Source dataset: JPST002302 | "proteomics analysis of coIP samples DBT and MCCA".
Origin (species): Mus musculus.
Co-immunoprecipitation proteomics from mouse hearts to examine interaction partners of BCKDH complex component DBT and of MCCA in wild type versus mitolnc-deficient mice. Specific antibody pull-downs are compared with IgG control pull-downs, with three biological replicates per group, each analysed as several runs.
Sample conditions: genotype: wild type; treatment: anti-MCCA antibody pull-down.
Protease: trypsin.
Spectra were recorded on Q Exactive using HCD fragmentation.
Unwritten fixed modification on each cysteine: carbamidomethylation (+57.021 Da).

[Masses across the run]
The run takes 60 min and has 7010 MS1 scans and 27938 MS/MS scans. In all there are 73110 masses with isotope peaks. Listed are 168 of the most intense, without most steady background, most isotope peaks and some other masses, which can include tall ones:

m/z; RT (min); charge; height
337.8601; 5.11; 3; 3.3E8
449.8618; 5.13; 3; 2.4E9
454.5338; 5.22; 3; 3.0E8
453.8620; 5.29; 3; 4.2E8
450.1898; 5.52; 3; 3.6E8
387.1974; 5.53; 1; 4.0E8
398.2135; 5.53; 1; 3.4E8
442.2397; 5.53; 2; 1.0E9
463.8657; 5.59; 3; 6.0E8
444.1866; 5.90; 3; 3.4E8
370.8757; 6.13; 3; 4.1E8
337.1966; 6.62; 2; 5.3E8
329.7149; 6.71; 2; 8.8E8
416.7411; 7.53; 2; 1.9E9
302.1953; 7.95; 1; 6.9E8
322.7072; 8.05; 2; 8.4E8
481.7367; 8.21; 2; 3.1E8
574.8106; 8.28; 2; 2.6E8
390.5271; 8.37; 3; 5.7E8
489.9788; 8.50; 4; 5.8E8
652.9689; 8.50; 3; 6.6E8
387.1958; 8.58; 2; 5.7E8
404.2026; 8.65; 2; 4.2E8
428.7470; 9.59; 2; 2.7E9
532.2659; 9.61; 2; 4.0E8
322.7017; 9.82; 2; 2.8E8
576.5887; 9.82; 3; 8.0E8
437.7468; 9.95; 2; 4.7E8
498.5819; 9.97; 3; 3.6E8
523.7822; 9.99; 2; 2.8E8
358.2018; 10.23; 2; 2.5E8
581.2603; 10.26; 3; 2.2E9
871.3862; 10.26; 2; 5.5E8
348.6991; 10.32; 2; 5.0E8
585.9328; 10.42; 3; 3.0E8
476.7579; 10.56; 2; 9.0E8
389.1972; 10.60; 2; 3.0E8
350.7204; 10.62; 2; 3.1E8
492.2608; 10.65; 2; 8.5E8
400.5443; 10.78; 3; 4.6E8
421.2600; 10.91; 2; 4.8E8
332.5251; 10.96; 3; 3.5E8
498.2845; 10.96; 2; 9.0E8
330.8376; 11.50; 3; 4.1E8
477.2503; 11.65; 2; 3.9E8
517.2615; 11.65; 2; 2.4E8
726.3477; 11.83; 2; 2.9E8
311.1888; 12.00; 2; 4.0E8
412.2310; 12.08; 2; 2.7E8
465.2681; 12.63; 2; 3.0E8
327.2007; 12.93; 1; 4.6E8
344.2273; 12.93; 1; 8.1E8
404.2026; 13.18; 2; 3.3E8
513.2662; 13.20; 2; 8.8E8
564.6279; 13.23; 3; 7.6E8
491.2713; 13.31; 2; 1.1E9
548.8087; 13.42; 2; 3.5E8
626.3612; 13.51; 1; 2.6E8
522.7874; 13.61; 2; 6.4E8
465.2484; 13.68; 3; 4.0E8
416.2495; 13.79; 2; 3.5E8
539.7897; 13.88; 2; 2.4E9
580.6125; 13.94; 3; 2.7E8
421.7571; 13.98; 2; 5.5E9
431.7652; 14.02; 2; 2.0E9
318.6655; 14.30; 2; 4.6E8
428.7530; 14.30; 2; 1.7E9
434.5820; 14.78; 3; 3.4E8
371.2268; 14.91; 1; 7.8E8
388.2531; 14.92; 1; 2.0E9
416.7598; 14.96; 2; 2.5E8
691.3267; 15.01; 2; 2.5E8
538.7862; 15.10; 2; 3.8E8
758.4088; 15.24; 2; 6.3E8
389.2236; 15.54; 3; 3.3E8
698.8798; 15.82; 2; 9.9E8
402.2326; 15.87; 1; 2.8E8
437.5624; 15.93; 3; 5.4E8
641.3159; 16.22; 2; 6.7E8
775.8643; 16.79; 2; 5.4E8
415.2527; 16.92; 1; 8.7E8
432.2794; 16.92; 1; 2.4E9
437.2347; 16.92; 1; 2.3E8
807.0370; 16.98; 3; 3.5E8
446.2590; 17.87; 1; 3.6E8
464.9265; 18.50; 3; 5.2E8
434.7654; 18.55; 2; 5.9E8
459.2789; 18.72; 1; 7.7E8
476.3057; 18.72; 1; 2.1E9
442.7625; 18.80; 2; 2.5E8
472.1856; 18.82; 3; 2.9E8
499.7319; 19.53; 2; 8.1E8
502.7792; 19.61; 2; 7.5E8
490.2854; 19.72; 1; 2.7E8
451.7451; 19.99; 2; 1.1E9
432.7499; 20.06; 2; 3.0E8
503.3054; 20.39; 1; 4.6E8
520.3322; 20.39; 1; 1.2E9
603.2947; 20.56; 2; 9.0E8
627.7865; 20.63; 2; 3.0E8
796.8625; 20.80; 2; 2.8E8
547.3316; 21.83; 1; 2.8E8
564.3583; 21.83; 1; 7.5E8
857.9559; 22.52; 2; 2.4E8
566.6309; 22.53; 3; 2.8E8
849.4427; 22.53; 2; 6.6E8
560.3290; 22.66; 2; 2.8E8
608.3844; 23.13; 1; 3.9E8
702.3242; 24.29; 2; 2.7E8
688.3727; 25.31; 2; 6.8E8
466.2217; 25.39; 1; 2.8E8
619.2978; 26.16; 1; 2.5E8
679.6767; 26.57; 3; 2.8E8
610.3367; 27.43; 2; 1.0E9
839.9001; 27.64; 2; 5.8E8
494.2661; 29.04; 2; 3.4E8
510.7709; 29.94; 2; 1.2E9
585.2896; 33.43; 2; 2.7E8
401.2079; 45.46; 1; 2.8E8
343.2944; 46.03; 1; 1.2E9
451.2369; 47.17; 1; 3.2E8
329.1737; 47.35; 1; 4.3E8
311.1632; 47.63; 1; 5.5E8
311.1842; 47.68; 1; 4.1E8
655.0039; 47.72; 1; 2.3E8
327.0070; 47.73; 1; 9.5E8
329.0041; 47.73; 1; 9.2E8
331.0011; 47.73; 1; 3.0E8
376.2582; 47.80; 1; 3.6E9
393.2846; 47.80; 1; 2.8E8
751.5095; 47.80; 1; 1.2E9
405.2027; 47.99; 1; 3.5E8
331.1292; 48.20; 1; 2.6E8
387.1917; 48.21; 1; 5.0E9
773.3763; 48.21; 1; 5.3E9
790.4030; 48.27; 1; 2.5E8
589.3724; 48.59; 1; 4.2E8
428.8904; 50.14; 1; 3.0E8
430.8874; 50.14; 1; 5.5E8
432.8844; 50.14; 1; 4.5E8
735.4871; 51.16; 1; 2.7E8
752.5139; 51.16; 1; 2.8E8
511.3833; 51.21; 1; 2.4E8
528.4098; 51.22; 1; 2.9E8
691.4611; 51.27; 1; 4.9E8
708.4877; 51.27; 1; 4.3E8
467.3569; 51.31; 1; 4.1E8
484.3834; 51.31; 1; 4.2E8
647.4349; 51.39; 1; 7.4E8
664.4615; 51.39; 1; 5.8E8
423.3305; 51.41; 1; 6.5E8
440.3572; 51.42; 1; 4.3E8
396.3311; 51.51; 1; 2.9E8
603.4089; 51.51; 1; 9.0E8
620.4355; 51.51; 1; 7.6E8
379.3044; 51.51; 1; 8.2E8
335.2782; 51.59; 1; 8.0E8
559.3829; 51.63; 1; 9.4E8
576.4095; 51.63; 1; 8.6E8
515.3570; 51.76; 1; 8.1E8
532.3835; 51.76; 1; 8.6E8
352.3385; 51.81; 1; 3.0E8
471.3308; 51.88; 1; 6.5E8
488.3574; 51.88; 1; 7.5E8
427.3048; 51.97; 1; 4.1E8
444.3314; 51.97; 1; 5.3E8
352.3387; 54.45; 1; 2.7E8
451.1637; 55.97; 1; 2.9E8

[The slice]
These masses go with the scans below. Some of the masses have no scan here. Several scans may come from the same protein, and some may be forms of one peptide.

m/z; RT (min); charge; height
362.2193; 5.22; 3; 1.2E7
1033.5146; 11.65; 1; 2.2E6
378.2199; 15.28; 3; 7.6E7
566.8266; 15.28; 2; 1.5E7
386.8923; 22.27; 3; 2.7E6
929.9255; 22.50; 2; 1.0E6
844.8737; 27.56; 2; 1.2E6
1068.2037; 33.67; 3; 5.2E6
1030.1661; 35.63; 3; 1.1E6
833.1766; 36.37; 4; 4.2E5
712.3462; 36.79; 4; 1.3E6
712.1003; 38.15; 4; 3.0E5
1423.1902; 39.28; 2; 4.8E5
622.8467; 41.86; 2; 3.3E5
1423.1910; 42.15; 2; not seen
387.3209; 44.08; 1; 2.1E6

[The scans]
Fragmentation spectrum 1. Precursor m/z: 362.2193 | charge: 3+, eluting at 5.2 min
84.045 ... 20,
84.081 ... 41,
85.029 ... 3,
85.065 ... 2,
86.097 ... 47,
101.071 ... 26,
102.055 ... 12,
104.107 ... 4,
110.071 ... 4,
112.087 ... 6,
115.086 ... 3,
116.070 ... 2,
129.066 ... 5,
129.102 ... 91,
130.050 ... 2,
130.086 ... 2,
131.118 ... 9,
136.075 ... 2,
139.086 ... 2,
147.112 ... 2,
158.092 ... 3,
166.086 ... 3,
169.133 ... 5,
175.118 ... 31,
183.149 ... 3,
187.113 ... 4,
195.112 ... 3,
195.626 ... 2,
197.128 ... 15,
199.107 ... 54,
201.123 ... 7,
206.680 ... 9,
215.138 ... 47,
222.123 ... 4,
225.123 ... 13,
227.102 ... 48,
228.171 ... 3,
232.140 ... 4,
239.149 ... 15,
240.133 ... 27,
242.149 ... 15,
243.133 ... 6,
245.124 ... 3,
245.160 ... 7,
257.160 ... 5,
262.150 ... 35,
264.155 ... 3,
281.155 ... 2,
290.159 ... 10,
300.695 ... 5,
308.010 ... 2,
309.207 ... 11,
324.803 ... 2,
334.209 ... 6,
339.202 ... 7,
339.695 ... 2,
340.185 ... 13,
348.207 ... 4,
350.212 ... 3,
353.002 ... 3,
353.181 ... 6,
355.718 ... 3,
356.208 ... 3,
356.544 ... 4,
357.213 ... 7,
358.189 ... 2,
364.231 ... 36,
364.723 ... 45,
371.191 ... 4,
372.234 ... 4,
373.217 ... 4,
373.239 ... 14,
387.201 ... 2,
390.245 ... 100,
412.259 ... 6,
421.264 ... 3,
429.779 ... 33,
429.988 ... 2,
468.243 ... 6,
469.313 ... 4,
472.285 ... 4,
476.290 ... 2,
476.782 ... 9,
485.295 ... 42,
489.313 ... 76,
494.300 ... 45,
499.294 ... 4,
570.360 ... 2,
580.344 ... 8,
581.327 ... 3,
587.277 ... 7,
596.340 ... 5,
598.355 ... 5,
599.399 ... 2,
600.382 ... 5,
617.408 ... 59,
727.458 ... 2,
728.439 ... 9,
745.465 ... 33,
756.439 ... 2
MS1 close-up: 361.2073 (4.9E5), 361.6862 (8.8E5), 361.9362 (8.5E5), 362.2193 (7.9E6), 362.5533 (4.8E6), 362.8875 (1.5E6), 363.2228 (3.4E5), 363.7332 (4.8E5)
Best candidate: IQKN(+0.98)LPKSR (fairly high, 90%); or IQ(+0.98)KNLPKSR (very low, 5%)
Assignments (first sequence): 84.045 [imm(Q-NH3)], 84.081 [imm(K-NH3)], 86.097 [imm(L/I)], 101.071 [imm(Q)], 112.087 [imm(R-NH3)], 158.092 [y1-NH3+], 175.118 [y1+], 187.113 [y3-NH3++], 195.626 [y3++], 225.123 [b2-NH3+], 242.149 [b2+], 245.124 [y2-NH3+], 262.150 [y2+], 300.695 [y5++], 339.202 [b6-H2O++], 339.695 [b6-NH3++], 348.207 [b6++], 356.544 [prec-NH3+++], 357.213 [internal KN(+0.98)L], 372.234 [y3-H2O+], 373.217 [y3-NH3+], 390.245 [y3+], 468.243 [b4-NH3+], 570.360 [a5+], 580.344 [b5-H2O+], 581.327 [b5-NH3+], 598.355 [b5+], 600.382 [y5+]

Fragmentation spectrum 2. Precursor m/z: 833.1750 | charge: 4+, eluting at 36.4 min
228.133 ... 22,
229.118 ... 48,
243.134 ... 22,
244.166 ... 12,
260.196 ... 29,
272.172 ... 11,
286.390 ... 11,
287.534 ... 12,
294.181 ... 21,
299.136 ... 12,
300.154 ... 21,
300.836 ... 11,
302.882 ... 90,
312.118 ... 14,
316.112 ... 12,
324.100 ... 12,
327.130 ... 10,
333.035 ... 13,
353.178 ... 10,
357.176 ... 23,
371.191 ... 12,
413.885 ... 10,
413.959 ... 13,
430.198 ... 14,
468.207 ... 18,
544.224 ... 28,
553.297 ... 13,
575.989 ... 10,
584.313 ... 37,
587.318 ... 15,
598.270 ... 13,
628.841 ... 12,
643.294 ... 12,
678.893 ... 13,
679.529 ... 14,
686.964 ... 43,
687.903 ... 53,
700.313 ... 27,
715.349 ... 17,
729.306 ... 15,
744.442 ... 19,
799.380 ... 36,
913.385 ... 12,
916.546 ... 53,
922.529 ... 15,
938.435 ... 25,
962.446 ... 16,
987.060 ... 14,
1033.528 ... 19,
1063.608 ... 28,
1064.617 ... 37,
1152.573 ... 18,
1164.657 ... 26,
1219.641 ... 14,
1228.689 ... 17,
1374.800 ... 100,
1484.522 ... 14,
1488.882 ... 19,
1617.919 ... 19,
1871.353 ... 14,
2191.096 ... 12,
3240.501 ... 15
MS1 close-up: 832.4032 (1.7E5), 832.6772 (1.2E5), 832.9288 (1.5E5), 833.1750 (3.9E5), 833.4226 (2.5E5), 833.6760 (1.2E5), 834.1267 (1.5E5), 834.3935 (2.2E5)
Best candidate: VEAEDLGVYYCFQGSHVPLTFGAGTKLELK picked at isotope +1 (fairly high, 90%)
Assignments: 229.118 [b2+], 260.196 [y2+], 300.154 [b3+], 316.112 [internal AED], 544.224 [b5+], 587.318 [internal PLTFGA], 678.893 [y13-H2O++], 687.903 [y13++], 916.546 [y9+], 1063.608 [y10+], 1064.617 [y10+ isotope], 1164.657 [y11+], 1374.800 [y13+]

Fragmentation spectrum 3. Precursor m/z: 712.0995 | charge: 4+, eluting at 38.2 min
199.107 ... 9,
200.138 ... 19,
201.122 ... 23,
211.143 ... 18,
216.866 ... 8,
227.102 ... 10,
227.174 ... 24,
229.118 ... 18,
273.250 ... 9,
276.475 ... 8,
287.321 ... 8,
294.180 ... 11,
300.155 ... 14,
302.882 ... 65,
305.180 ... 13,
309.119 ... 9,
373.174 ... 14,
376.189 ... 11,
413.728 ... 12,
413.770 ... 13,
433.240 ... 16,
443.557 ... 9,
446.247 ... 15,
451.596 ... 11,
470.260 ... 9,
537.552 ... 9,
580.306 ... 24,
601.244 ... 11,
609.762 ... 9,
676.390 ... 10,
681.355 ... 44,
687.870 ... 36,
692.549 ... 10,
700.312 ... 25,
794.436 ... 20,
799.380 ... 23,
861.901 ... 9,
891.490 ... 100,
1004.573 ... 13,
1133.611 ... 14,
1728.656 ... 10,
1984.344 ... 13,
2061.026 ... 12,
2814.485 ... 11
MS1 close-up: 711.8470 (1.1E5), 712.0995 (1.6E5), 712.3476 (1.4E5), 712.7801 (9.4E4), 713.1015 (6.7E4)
Best candidate: VEAEDLGVYYCFQGSHVPLTFGAGTK (fairly high, 90%)
Assignments: 201.122 [a2+], 229.118 [b2+], 300.155 [b3+], 305.180 [y3+], 433.240 [y5+], 446.247 [y9++], 580.306 [y6+], 681.355 [y7+], 794.436 [y8+], 891.490 [y9+]

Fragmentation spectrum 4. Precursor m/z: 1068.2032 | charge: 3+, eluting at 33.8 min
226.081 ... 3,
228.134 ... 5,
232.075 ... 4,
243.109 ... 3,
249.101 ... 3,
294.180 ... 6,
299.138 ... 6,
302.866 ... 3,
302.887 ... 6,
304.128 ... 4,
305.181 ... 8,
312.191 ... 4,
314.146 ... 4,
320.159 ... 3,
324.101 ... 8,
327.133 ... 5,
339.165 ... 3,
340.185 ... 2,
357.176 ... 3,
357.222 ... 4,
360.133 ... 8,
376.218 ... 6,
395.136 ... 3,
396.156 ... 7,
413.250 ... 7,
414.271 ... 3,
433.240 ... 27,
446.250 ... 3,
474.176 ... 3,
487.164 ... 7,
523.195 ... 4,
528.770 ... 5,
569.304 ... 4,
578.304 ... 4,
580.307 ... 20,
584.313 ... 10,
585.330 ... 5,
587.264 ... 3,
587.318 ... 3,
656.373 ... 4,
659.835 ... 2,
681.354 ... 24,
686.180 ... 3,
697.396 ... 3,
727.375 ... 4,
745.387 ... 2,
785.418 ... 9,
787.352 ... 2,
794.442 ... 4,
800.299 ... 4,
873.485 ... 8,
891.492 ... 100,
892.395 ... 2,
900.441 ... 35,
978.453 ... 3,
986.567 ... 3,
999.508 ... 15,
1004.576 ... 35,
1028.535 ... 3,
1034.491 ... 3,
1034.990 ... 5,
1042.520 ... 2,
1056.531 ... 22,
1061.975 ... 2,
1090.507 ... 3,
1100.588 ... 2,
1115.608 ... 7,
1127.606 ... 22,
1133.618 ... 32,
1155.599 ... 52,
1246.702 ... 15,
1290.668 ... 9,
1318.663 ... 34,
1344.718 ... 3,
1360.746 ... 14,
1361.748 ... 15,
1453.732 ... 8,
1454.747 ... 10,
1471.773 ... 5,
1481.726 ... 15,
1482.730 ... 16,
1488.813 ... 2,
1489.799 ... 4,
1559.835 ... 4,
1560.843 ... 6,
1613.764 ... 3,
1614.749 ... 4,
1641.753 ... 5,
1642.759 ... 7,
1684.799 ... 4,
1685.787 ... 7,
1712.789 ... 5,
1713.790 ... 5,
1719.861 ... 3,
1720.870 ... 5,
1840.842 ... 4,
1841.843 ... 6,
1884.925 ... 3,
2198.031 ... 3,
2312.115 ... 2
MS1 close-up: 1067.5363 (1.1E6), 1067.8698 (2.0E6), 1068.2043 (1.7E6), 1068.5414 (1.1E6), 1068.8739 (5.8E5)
Best candidate: ISRVEAEDLGVYYCFQGSHVPLTFGAGTK picked at isotope +1 (fairly high, 90%)
Assignments: 294.180 [internal PLT-H2O], 305.181 [y3+], 312.191 [internal PLT], 320.159 [internal GVY], 357.222 [b3+], 376.218 [y4+], 433.240 [y5+], 446.250 [y9++], 487.164 [internal YYC], 580.307 [y6+], 585.330 [b5+], 587.318 [internal PLTFGA], 656.373 [b6+], 681.354 [y7+], 785.418 [b7+], 794.442 [y8+], 873.485 [y9-H2O+], 891.492 [y9+], 900.441 [b8+]

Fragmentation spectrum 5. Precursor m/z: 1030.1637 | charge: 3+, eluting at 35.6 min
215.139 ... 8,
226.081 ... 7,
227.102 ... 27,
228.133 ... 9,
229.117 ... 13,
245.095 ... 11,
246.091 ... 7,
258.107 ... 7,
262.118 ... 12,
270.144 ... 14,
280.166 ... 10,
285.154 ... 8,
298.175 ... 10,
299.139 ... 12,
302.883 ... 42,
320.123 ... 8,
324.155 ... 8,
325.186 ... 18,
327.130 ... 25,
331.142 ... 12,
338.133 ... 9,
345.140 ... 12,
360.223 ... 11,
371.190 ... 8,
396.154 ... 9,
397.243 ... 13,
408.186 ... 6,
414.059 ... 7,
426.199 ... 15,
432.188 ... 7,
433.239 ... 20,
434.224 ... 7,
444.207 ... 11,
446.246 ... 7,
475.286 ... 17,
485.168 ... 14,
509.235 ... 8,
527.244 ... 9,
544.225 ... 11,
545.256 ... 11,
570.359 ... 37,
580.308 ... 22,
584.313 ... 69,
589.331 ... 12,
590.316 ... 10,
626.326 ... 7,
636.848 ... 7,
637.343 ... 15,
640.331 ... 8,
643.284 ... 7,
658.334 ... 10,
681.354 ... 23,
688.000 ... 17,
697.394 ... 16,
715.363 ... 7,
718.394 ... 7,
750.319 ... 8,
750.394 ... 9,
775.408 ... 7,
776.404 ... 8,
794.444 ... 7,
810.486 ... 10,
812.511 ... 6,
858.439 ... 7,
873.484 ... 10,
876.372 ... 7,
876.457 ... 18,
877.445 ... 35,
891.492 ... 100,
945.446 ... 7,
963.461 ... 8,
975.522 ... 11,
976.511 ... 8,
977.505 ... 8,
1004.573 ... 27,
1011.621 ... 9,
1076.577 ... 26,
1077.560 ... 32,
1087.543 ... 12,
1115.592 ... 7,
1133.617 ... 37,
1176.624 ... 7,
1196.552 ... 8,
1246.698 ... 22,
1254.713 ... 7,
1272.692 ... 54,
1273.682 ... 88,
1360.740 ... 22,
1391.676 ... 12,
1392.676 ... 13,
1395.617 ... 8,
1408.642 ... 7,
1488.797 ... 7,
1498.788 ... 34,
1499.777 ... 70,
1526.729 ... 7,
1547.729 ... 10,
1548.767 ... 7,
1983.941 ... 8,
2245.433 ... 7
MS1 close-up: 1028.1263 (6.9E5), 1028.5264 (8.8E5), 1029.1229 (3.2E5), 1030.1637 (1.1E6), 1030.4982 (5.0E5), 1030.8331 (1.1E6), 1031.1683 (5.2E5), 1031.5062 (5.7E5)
Against scan 3, the neutral mass is about 243.10 Da heavier. Recurring here: that scan's y5+, y6+, y7+, y8+, y9+ and y9++.
Best candidate: SRVEAEDLGVYYCFQGSHVPLTFGAGTK (low, 60%)
Assignments: 433.239 [y5+], 446.246 [y9++], 580.308 [y6+], 681.354 [y7+], 794.444 [y8+], 873.484 [y9-H2O+], 891.492 [y9+]

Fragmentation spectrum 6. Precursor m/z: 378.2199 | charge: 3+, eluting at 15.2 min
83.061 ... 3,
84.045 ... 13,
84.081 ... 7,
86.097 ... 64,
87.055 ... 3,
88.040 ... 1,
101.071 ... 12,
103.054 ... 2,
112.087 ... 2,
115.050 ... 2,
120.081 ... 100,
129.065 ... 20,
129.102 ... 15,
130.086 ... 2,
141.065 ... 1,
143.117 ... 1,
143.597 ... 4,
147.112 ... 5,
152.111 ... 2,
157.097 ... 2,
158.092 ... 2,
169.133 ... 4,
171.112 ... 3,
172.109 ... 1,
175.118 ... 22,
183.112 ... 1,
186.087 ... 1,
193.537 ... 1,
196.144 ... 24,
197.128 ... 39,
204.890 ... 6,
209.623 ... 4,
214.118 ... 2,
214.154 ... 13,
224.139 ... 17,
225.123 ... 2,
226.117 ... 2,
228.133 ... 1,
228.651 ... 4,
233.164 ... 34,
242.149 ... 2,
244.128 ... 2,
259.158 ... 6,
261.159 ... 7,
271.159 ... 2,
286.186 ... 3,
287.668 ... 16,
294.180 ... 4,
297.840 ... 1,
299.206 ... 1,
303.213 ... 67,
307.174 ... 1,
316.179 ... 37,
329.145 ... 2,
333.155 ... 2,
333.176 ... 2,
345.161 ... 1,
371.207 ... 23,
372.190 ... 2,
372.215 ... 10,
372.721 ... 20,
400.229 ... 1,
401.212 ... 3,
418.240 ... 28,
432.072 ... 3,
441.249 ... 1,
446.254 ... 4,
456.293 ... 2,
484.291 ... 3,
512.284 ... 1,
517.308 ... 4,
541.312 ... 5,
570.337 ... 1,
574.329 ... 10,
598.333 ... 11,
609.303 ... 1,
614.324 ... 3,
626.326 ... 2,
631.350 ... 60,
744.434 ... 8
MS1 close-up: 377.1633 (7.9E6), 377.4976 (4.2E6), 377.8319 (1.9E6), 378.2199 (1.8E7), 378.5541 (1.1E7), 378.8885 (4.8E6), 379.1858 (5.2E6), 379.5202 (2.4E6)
Best candidate: QIFLGGVDKR (high, 99%)
Assignments: 84.045 [imm(Q-NH3)], 84.081 [imm(K-NH3)], 86.097 [imm(L/I)], 87.055 [internal GG-CO], 88.040 [imm(D)], 101.071 [a1+], 112.087 [imm(R-NH3)], 115.050 [internal GG], 120.081 [imm(F)], 129.102 [internal GV-CO], 143.117 [internal LG-CO], 143.597 [y2-NH3++], 152.111 [y2++], 157.097 [internal GV], 158.092 [y1-NH3+], 171.112 [internal LG], 175.118 [y1+], 209.623 [y3++], 214.118 [internal GGV], 214.154 [a2+], 224.139 [b2-H2O+], 225.123 [b2-NH3+], 228.133 [internal LGG], 233.164 [internal IF-CO], 242.149 [b2+], 244.128 [internal DK], 259.158 [y4++], 261.159 [internal IF], 286.186 [y2-NH3+], 287.668 [y5++], 297.840 [y8+++], 303.213 [y2+], 307.174 [y6-H2O++], 316.179 [y6++], 329.145 [internal GGVD], 371.207 [b3-H2O+], 372.190 [b3-NH3+], 372.215 [prec-H2O+++], 372.721 [y7++], 400.229 [y3-H2O+], 401.212 [y3-NH3+], 418.240 [y3+], 446.254 [y8++], 484.291 [b4-H2O+], 517.308 [y4+], 541.312 [b5-H2O+], 574.329 [y5+], 598.333 [b6-H2O+], 614.324 [y6-NH3+], 631.350 [y6+], 744.434 [y7+]

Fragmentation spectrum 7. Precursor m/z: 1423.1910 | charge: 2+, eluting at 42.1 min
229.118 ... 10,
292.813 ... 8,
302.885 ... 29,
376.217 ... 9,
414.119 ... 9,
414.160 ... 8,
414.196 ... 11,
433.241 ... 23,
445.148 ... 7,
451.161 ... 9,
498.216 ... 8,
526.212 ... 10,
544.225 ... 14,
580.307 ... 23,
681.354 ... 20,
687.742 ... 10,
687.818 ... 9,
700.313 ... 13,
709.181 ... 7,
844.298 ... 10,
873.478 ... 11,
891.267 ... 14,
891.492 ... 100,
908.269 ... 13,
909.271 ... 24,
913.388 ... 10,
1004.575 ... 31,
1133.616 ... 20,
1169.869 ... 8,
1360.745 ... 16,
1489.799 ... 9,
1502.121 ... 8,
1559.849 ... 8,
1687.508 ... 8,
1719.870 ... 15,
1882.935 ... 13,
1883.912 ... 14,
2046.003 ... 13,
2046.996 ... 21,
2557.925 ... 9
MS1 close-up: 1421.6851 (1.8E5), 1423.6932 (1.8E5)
The same neutral mass as scan 3, in a different charge state, but 4 min later. Shared peaks include that scan's b2+, y5+, y6+, y7+ and y9+.
Best candidate: VEAEDLGVYYCFQGSHVPLTFGAGTK (fairly high, 90%)
Assignments: 229.118 [b2+], 376.217 [y4+], 433.241 [y5+], 526.212 [b5-H2O+], 544.225 [b5+], 580.307 [y6+], 681.354 [y7+], 873.478 [y9-H2O+], 891.492 [y9+]

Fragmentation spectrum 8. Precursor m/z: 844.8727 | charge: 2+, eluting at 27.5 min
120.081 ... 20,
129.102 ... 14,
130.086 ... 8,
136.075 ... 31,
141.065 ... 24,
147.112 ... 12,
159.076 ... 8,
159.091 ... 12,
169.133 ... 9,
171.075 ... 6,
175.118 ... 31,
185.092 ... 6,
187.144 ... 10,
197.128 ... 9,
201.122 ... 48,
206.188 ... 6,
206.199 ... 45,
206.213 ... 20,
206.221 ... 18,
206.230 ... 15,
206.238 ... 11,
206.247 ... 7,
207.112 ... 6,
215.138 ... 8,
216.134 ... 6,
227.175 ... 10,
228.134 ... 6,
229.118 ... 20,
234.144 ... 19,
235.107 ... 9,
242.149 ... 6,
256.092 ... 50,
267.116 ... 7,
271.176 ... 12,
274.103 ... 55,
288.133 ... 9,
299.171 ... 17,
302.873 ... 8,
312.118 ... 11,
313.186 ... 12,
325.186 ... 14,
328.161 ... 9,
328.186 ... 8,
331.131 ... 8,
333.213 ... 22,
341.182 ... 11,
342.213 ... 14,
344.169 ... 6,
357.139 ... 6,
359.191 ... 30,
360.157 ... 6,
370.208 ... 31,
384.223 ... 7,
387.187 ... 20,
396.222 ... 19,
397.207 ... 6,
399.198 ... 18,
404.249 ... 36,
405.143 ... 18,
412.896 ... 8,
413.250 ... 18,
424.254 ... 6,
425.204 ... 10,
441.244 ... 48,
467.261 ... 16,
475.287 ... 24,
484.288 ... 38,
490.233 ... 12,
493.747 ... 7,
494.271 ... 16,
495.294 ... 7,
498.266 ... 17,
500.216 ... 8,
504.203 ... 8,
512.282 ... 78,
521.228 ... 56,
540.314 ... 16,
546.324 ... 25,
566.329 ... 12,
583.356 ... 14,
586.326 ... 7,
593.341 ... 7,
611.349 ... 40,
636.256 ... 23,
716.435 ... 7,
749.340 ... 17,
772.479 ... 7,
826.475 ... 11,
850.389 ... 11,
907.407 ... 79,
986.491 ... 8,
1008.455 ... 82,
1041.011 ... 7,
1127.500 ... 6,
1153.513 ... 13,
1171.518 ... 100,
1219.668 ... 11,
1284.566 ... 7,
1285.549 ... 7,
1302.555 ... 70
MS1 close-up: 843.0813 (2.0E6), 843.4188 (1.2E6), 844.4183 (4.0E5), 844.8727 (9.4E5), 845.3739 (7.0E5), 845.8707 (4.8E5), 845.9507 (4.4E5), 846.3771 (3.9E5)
Best candidate: GTDIMYTGTLDCWR (high, 99%)
Assignments: 136.075 [imm(Y)], 141.065 [b2-H2O+], 159.076 [b2+], 159.091 [imm(W)], 175.118 [y1+], 256.092 [b3-H2O+], 274.103 [b3+], 344.169 [y2-NH3+], 359.191 [a4+], 360.157 [internal DIM], 387.187 [b4+], 500.216 [b5-H2O+], 504.203 [y3-NH3+], 521.228 [y3+], 636.256 [y4+], 749.340 [y5+], 850.389 [y6+], 907.407 [y7+], 1008.455 [y8+], 1153.513 [y9-H2O+], 1171.518 [y9+], 1302.555 [y10+]

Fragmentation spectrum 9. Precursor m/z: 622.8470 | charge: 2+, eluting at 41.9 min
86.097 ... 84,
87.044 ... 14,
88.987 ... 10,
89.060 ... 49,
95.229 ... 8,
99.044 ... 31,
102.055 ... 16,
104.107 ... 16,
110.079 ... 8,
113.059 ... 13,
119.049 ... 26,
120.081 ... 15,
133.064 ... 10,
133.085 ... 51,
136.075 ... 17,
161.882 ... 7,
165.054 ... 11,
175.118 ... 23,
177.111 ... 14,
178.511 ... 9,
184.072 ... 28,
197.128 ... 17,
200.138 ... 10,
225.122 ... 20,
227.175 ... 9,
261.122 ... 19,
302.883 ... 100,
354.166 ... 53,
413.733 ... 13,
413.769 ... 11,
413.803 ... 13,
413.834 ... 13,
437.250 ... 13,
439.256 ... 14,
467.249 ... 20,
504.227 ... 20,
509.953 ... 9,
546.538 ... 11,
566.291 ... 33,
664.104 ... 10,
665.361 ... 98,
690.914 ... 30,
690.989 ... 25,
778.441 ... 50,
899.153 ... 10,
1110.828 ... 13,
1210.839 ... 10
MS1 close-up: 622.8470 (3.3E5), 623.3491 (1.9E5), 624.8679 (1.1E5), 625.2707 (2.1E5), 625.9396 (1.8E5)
Best candidate: (-17.03)-QLELLVEYVR (high, 99%)
Assignments: 86.097 [imm(L/I)], 102.055 [imm(E)], 136.075 [imm(Y)], 175.118 [y1+], 197.128 [a2+], 225.122 [b2+], 354.166 [b3+], 437.250 [y3+], 439.256 [a4+], 467.249 [b4+], 566.291 [y4+], 665.361 [y5+], 778.441 [y6+]

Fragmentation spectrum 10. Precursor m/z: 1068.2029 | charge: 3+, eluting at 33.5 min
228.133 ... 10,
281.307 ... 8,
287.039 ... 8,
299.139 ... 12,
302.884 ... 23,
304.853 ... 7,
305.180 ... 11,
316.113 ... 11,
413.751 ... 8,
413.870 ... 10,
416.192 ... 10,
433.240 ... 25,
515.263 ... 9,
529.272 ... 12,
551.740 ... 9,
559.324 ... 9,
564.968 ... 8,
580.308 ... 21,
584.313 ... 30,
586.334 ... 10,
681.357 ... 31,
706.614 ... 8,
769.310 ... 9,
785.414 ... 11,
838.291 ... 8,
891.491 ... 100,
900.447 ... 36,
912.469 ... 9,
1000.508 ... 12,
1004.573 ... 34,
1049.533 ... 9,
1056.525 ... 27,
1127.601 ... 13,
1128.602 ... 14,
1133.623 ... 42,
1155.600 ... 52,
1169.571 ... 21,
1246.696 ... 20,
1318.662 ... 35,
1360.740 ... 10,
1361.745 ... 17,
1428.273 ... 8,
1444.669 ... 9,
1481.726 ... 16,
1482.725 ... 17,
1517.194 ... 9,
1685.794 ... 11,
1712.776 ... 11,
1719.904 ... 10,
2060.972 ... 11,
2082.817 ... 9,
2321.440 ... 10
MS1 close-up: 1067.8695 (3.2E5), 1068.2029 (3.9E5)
Best candidate: ISRVEAEDLGVYYCFQGSHVPLTFGAGTK picked at isotope +1 (fairly high, 90%)
Assignments: 305.180 [y3+], 316.113 [internal AED], 433.240 [y5+], 580.308 [y6+], 681.357 [y7+], 785.414 [b7+], 891.491 [y9+], 900.447 [b8+]

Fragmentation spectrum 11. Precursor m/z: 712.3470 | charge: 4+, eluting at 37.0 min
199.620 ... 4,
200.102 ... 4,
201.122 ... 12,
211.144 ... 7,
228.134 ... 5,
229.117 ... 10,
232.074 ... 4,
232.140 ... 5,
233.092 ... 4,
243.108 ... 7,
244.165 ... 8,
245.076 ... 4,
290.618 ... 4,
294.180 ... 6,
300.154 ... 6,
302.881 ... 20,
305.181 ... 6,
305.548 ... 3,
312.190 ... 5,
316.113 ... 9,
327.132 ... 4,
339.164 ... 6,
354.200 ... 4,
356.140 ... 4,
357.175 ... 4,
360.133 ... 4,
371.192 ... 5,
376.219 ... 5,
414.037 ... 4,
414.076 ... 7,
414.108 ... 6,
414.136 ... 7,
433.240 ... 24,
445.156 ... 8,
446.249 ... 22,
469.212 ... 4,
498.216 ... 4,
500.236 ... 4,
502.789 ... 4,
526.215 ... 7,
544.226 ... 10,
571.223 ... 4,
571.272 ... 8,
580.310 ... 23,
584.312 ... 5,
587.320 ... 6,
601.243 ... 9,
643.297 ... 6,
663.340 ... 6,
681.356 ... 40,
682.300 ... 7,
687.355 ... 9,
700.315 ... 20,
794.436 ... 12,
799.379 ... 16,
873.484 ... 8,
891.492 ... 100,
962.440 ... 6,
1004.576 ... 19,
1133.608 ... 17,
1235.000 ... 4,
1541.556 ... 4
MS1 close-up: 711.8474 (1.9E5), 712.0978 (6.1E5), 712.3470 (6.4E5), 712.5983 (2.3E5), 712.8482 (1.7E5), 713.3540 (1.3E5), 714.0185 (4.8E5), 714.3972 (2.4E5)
Best candidate: VEAEDLGVYYCFQGSHVPLTFGAGTK picked at isotope +1 (fairly high, 90%)
Assignments: 201.122 [a2+], 211.144 [internal PL], 229.117 [b2+], 245.076 [internal ED], 294.180 [internal PLT-H2O], 300.154 [b3+], 305.181 [y3+], 312.190 [internal PLT], 316.113 [internal AED], 327.132 [internal YY], 376.219 [y4+], 433.240 [y5+], 445.156 [internal EAED], 446.249 [y9++], 526.215 [b5-H2O+], 544.226 [b5+], 580.310 [y6+], 587.320 [internal PLTFGA], 663.340 [y7-H2O+], 681.356 [y7+], 794.436 [y8+], 873.484 [y9-H2O+], 891.492 [y9+]

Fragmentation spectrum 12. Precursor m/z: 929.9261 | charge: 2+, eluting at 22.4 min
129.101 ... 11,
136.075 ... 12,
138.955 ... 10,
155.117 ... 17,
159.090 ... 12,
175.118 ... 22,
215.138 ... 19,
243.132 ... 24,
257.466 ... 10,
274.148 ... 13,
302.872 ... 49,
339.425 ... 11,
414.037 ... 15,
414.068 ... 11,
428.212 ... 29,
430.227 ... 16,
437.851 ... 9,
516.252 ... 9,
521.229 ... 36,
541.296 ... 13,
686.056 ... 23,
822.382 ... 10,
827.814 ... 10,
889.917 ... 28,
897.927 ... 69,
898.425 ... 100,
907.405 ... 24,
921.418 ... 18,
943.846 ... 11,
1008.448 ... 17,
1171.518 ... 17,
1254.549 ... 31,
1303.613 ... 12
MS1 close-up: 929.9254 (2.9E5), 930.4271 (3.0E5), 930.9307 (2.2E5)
Compared with scan 8, the neutral mass is about 170.11 Da heavier. The peaks in common include that scan's y1+, y3+, y7+, y8+ and y9+.
Best candidate: (+26.02)-KGTDIM(+15.99)YTGTLDCWR (medium, 75%)
Assignments: 136.075 [imm(Y)], 155.117 [b1+], 159.090 [imm(W)], 175.118 [y1+], 428.212 [b4+], 521.229 [y3+], 541.296 [b5+], 897.927 [prec-CH4SO++], 898.425 [prec-CH4SO++ isotope], 907.405 [y7+], 921.418 [prec-NH3++], 1008.448 [y8+], 1171.518 [y9+], 1254.549 [y10-CH4SO+]

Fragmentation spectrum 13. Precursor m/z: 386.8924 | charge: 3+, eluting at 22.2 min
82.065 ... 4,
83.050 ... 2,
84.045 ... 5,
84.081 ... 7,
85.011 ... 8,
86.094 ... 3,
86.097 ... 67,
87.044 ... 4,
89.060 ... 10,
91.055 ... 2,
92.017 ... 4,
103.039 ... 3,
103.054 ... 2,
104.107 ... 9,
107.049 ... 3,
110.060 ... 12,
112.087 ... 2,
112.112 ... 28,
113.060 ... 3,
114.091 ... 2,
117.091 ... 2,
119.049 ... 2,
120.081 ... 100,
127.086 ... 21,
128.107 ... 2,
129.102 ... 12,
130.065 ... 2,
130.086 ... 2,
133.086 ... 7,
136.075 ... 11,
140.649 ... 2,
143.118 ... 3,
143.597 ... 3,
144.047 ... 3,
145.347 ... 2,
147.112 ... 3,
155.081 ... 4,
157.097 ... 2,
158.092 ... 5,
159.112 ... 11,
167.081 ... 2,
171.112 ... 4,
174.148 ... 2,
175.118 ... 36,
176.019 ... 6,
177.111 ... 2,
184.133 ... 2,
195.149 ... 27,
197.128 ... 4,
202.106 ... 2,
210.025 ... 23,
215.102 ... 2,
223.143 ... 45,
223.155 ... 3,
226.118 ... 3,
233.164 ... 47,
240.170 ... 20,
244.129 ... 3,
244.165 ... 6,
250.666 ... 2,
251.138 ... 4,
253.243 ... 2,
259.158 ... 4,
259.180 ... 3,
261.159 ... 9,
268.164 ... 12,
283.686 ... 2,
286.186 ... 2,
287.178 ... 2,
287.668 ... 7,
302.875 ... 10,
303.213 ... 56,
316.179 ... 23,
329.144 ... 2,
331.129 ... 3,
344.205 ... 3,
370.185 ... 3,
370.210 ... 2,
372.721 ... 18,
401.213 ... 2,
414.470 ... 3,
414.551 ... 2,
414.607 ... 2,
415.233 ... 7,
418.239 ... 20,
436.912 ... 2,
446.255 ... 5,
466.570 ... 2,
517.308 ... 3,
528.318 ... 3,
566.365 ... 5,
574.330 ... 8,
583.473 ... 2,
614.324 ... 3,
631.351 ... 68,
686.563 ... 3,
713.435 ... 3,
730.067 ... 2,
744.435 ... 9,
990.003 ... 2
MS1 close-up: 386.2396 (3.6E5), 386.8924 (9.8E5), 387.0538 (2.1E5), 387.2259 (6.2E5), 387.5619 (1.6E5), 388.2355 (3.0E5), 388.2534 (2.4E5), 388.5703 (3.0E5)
Compared with scan 6, this peptide measures about 26.02 Da heavier. Recurring here: scan 6's y4++, y5+, y5++, y6+, y6++, y7+, y7++ and y8++. Moved by the same mass: that scan's b2+ to 268.164.
Best candidate: (+26.02)-QIFLGGVDKR (fairly high, 90%)
Assignments: 84.045 [imm(Q-NH3)], 84.081 [imm(K-NH3)], 86.097 [imm(L/I)], 112.087 [imm(R-NH3)], 120.081 [imm(F)], 127.086 [a1+], 129.102 [internal GV-CO], 143.118 [internal LG-CO], 143.597 [y2-NH3++], 155.081 [b1+], 157.097 [internal GV], 158.092 [y1-NH3+], 171.112 [internal LG], 175.118 [y1+], 215.102 [internal VD], 233.164 [internal IF-CO], 240.170 [a2+], 244.129 [internal DK], 251.138 [b2-NH3+], 259.158 [y4++], 261.159 [internal IF], 268.164 [b2+], 286.186 [y2-NH3+], 287.668 [y5++], 303.213 [y2+], 316.179 [y6++], 329.144 [internal GGVD], 372.721 [y7++], 401.213 [y3-NH3+], 415.233 [b3+], 418.239 [y3+], 446.255 [y8++], 517.308 [y4+], 528.318 [b4+], 574.330 [y5+], 614.324 [y6-NH3+], 631.351 [y6+], 744.435 [y7+]

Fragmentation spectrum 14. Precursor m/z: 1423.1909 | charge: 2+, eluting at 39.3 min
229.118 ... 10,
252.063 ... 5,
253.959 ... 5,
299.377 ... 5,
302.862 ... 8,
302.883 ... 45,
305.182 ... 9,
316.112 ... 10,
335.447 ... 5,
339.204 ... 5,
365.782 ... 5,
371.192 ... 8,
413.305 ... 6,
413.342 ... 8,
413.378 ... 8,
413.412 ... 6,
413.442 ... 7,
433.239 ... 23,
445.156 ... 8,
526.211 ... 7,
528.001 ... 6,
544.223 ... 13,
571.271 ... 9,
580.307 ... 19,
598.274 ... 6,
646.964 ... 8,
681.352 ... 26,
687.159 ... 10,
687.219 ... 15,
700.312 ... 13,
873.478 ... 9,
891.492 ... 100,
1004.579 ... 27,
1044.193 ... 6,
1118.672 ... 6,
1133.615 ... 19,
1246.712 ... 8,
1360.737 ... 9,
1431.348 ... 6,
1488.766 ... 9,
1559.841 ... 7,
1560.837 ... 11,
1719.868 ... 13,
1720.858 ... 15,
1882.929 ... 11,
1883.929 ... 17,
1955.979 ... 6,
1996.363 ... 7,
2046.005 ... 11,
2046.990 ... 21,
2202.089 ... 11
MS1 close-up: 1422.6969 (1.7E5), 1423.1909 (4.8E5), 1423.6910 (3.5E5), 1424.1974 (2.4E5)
The same precursor as scan 7, but 3 min earlier. Shared peaks include that scan's b2+, b5+, y5+, y6+, y7+ and y9+.
Best candidate: VEAEDLGVYYCFQGSHVPLTFGAGTK (fairly high, 90%)
Assignments: 229.118 [b2+], 305.182 [y3+], 316.112 [internal AED], 433.239 [y5+], 445.156 [internal EAED], 526.211 [b5-H2O+], 544.223 [b5+], 580.307 [y6+], 681.352 [y7+], 873.478 [y9-H2O+], 891.492 [y9+]

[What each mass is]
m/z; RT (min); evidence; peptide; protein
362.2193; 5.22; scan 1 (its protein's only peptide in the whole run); IQKN(+0.98)LPKSR (site uncertain); Prpf39 (rests on one peptide)
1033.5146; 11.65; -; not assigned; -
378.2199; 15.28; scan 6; QIFLGGVDKR; Slc25a5
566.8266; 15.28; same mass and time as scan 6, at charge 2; QIFLGGVDKR; Slc25a5
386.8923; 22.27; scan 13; (+26.02)-QIFLGGVDKR; Slc25a5
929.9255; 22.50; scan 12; (+26.02)-KGTDIM(+15.99)YTGTLDCWR (uncertain); Slc25a5, if the peptide is right
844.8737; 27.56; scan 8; GTDIMYTGTLDCWR; Slc25a5
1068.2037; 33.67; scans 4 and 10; ISRVEAEDLGVYYCFQGSHVPLTFGAGTK picked at isotope +1; IgE L chain kappa (A0A0D5ZY64)
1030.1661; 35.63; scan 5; SRVEAEDLGVYYCFQGSHVPLTFGAGTK (uncertain); IgE L chain kappa (A0A0D5ZY64), if the peptide is right
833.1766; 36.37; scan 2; VEAEDLGVYYCFQGSHVPLTFGAGTKLELK picked at isotope +1; IgE L chain kappa (A0A0D5ZY64)
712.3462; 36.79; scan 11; VEAEDLGVYYCFQGSHVPLTFGAGTK picked at isotope +1; IgE L chain kappa (A0A0D5ZY64)
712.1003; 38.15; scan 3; VEAEDLGVYYCFQGSHVPLTFGAGTK; IgE L chain kappa (A0A0D5ZY64)
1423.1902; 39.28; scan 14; VEAEDLGVYYCFQGSHVPLTFGAGTK; IgE L chain kappa (A0A0D5ZY64)
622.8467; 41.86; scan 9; (-17.03)-QLELLVEYVR; Uqcc1
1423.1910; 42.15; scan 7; VEAEDLGVYYCFQGSHVPLTFGAGTK; IgE L chain kappa (A0A0D5ZY64)
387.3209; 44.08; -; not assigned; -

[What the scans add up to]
- Scans 2, 3, 4, 7, 10, 11 and 14: 3 peptides of IgE L chain kappa (A0A0D5ZY64). These scans cover residues 99-131 of its 238 residues. Scan 5 may belong here too.
- Scans 6, 8 and 13: 2 peptides of ADP/ATP translocase 2 (Slc25a5, P51881). These scans cover residues 97-106 and 246-259 of its 298 residues. Scan 12 may belong here too.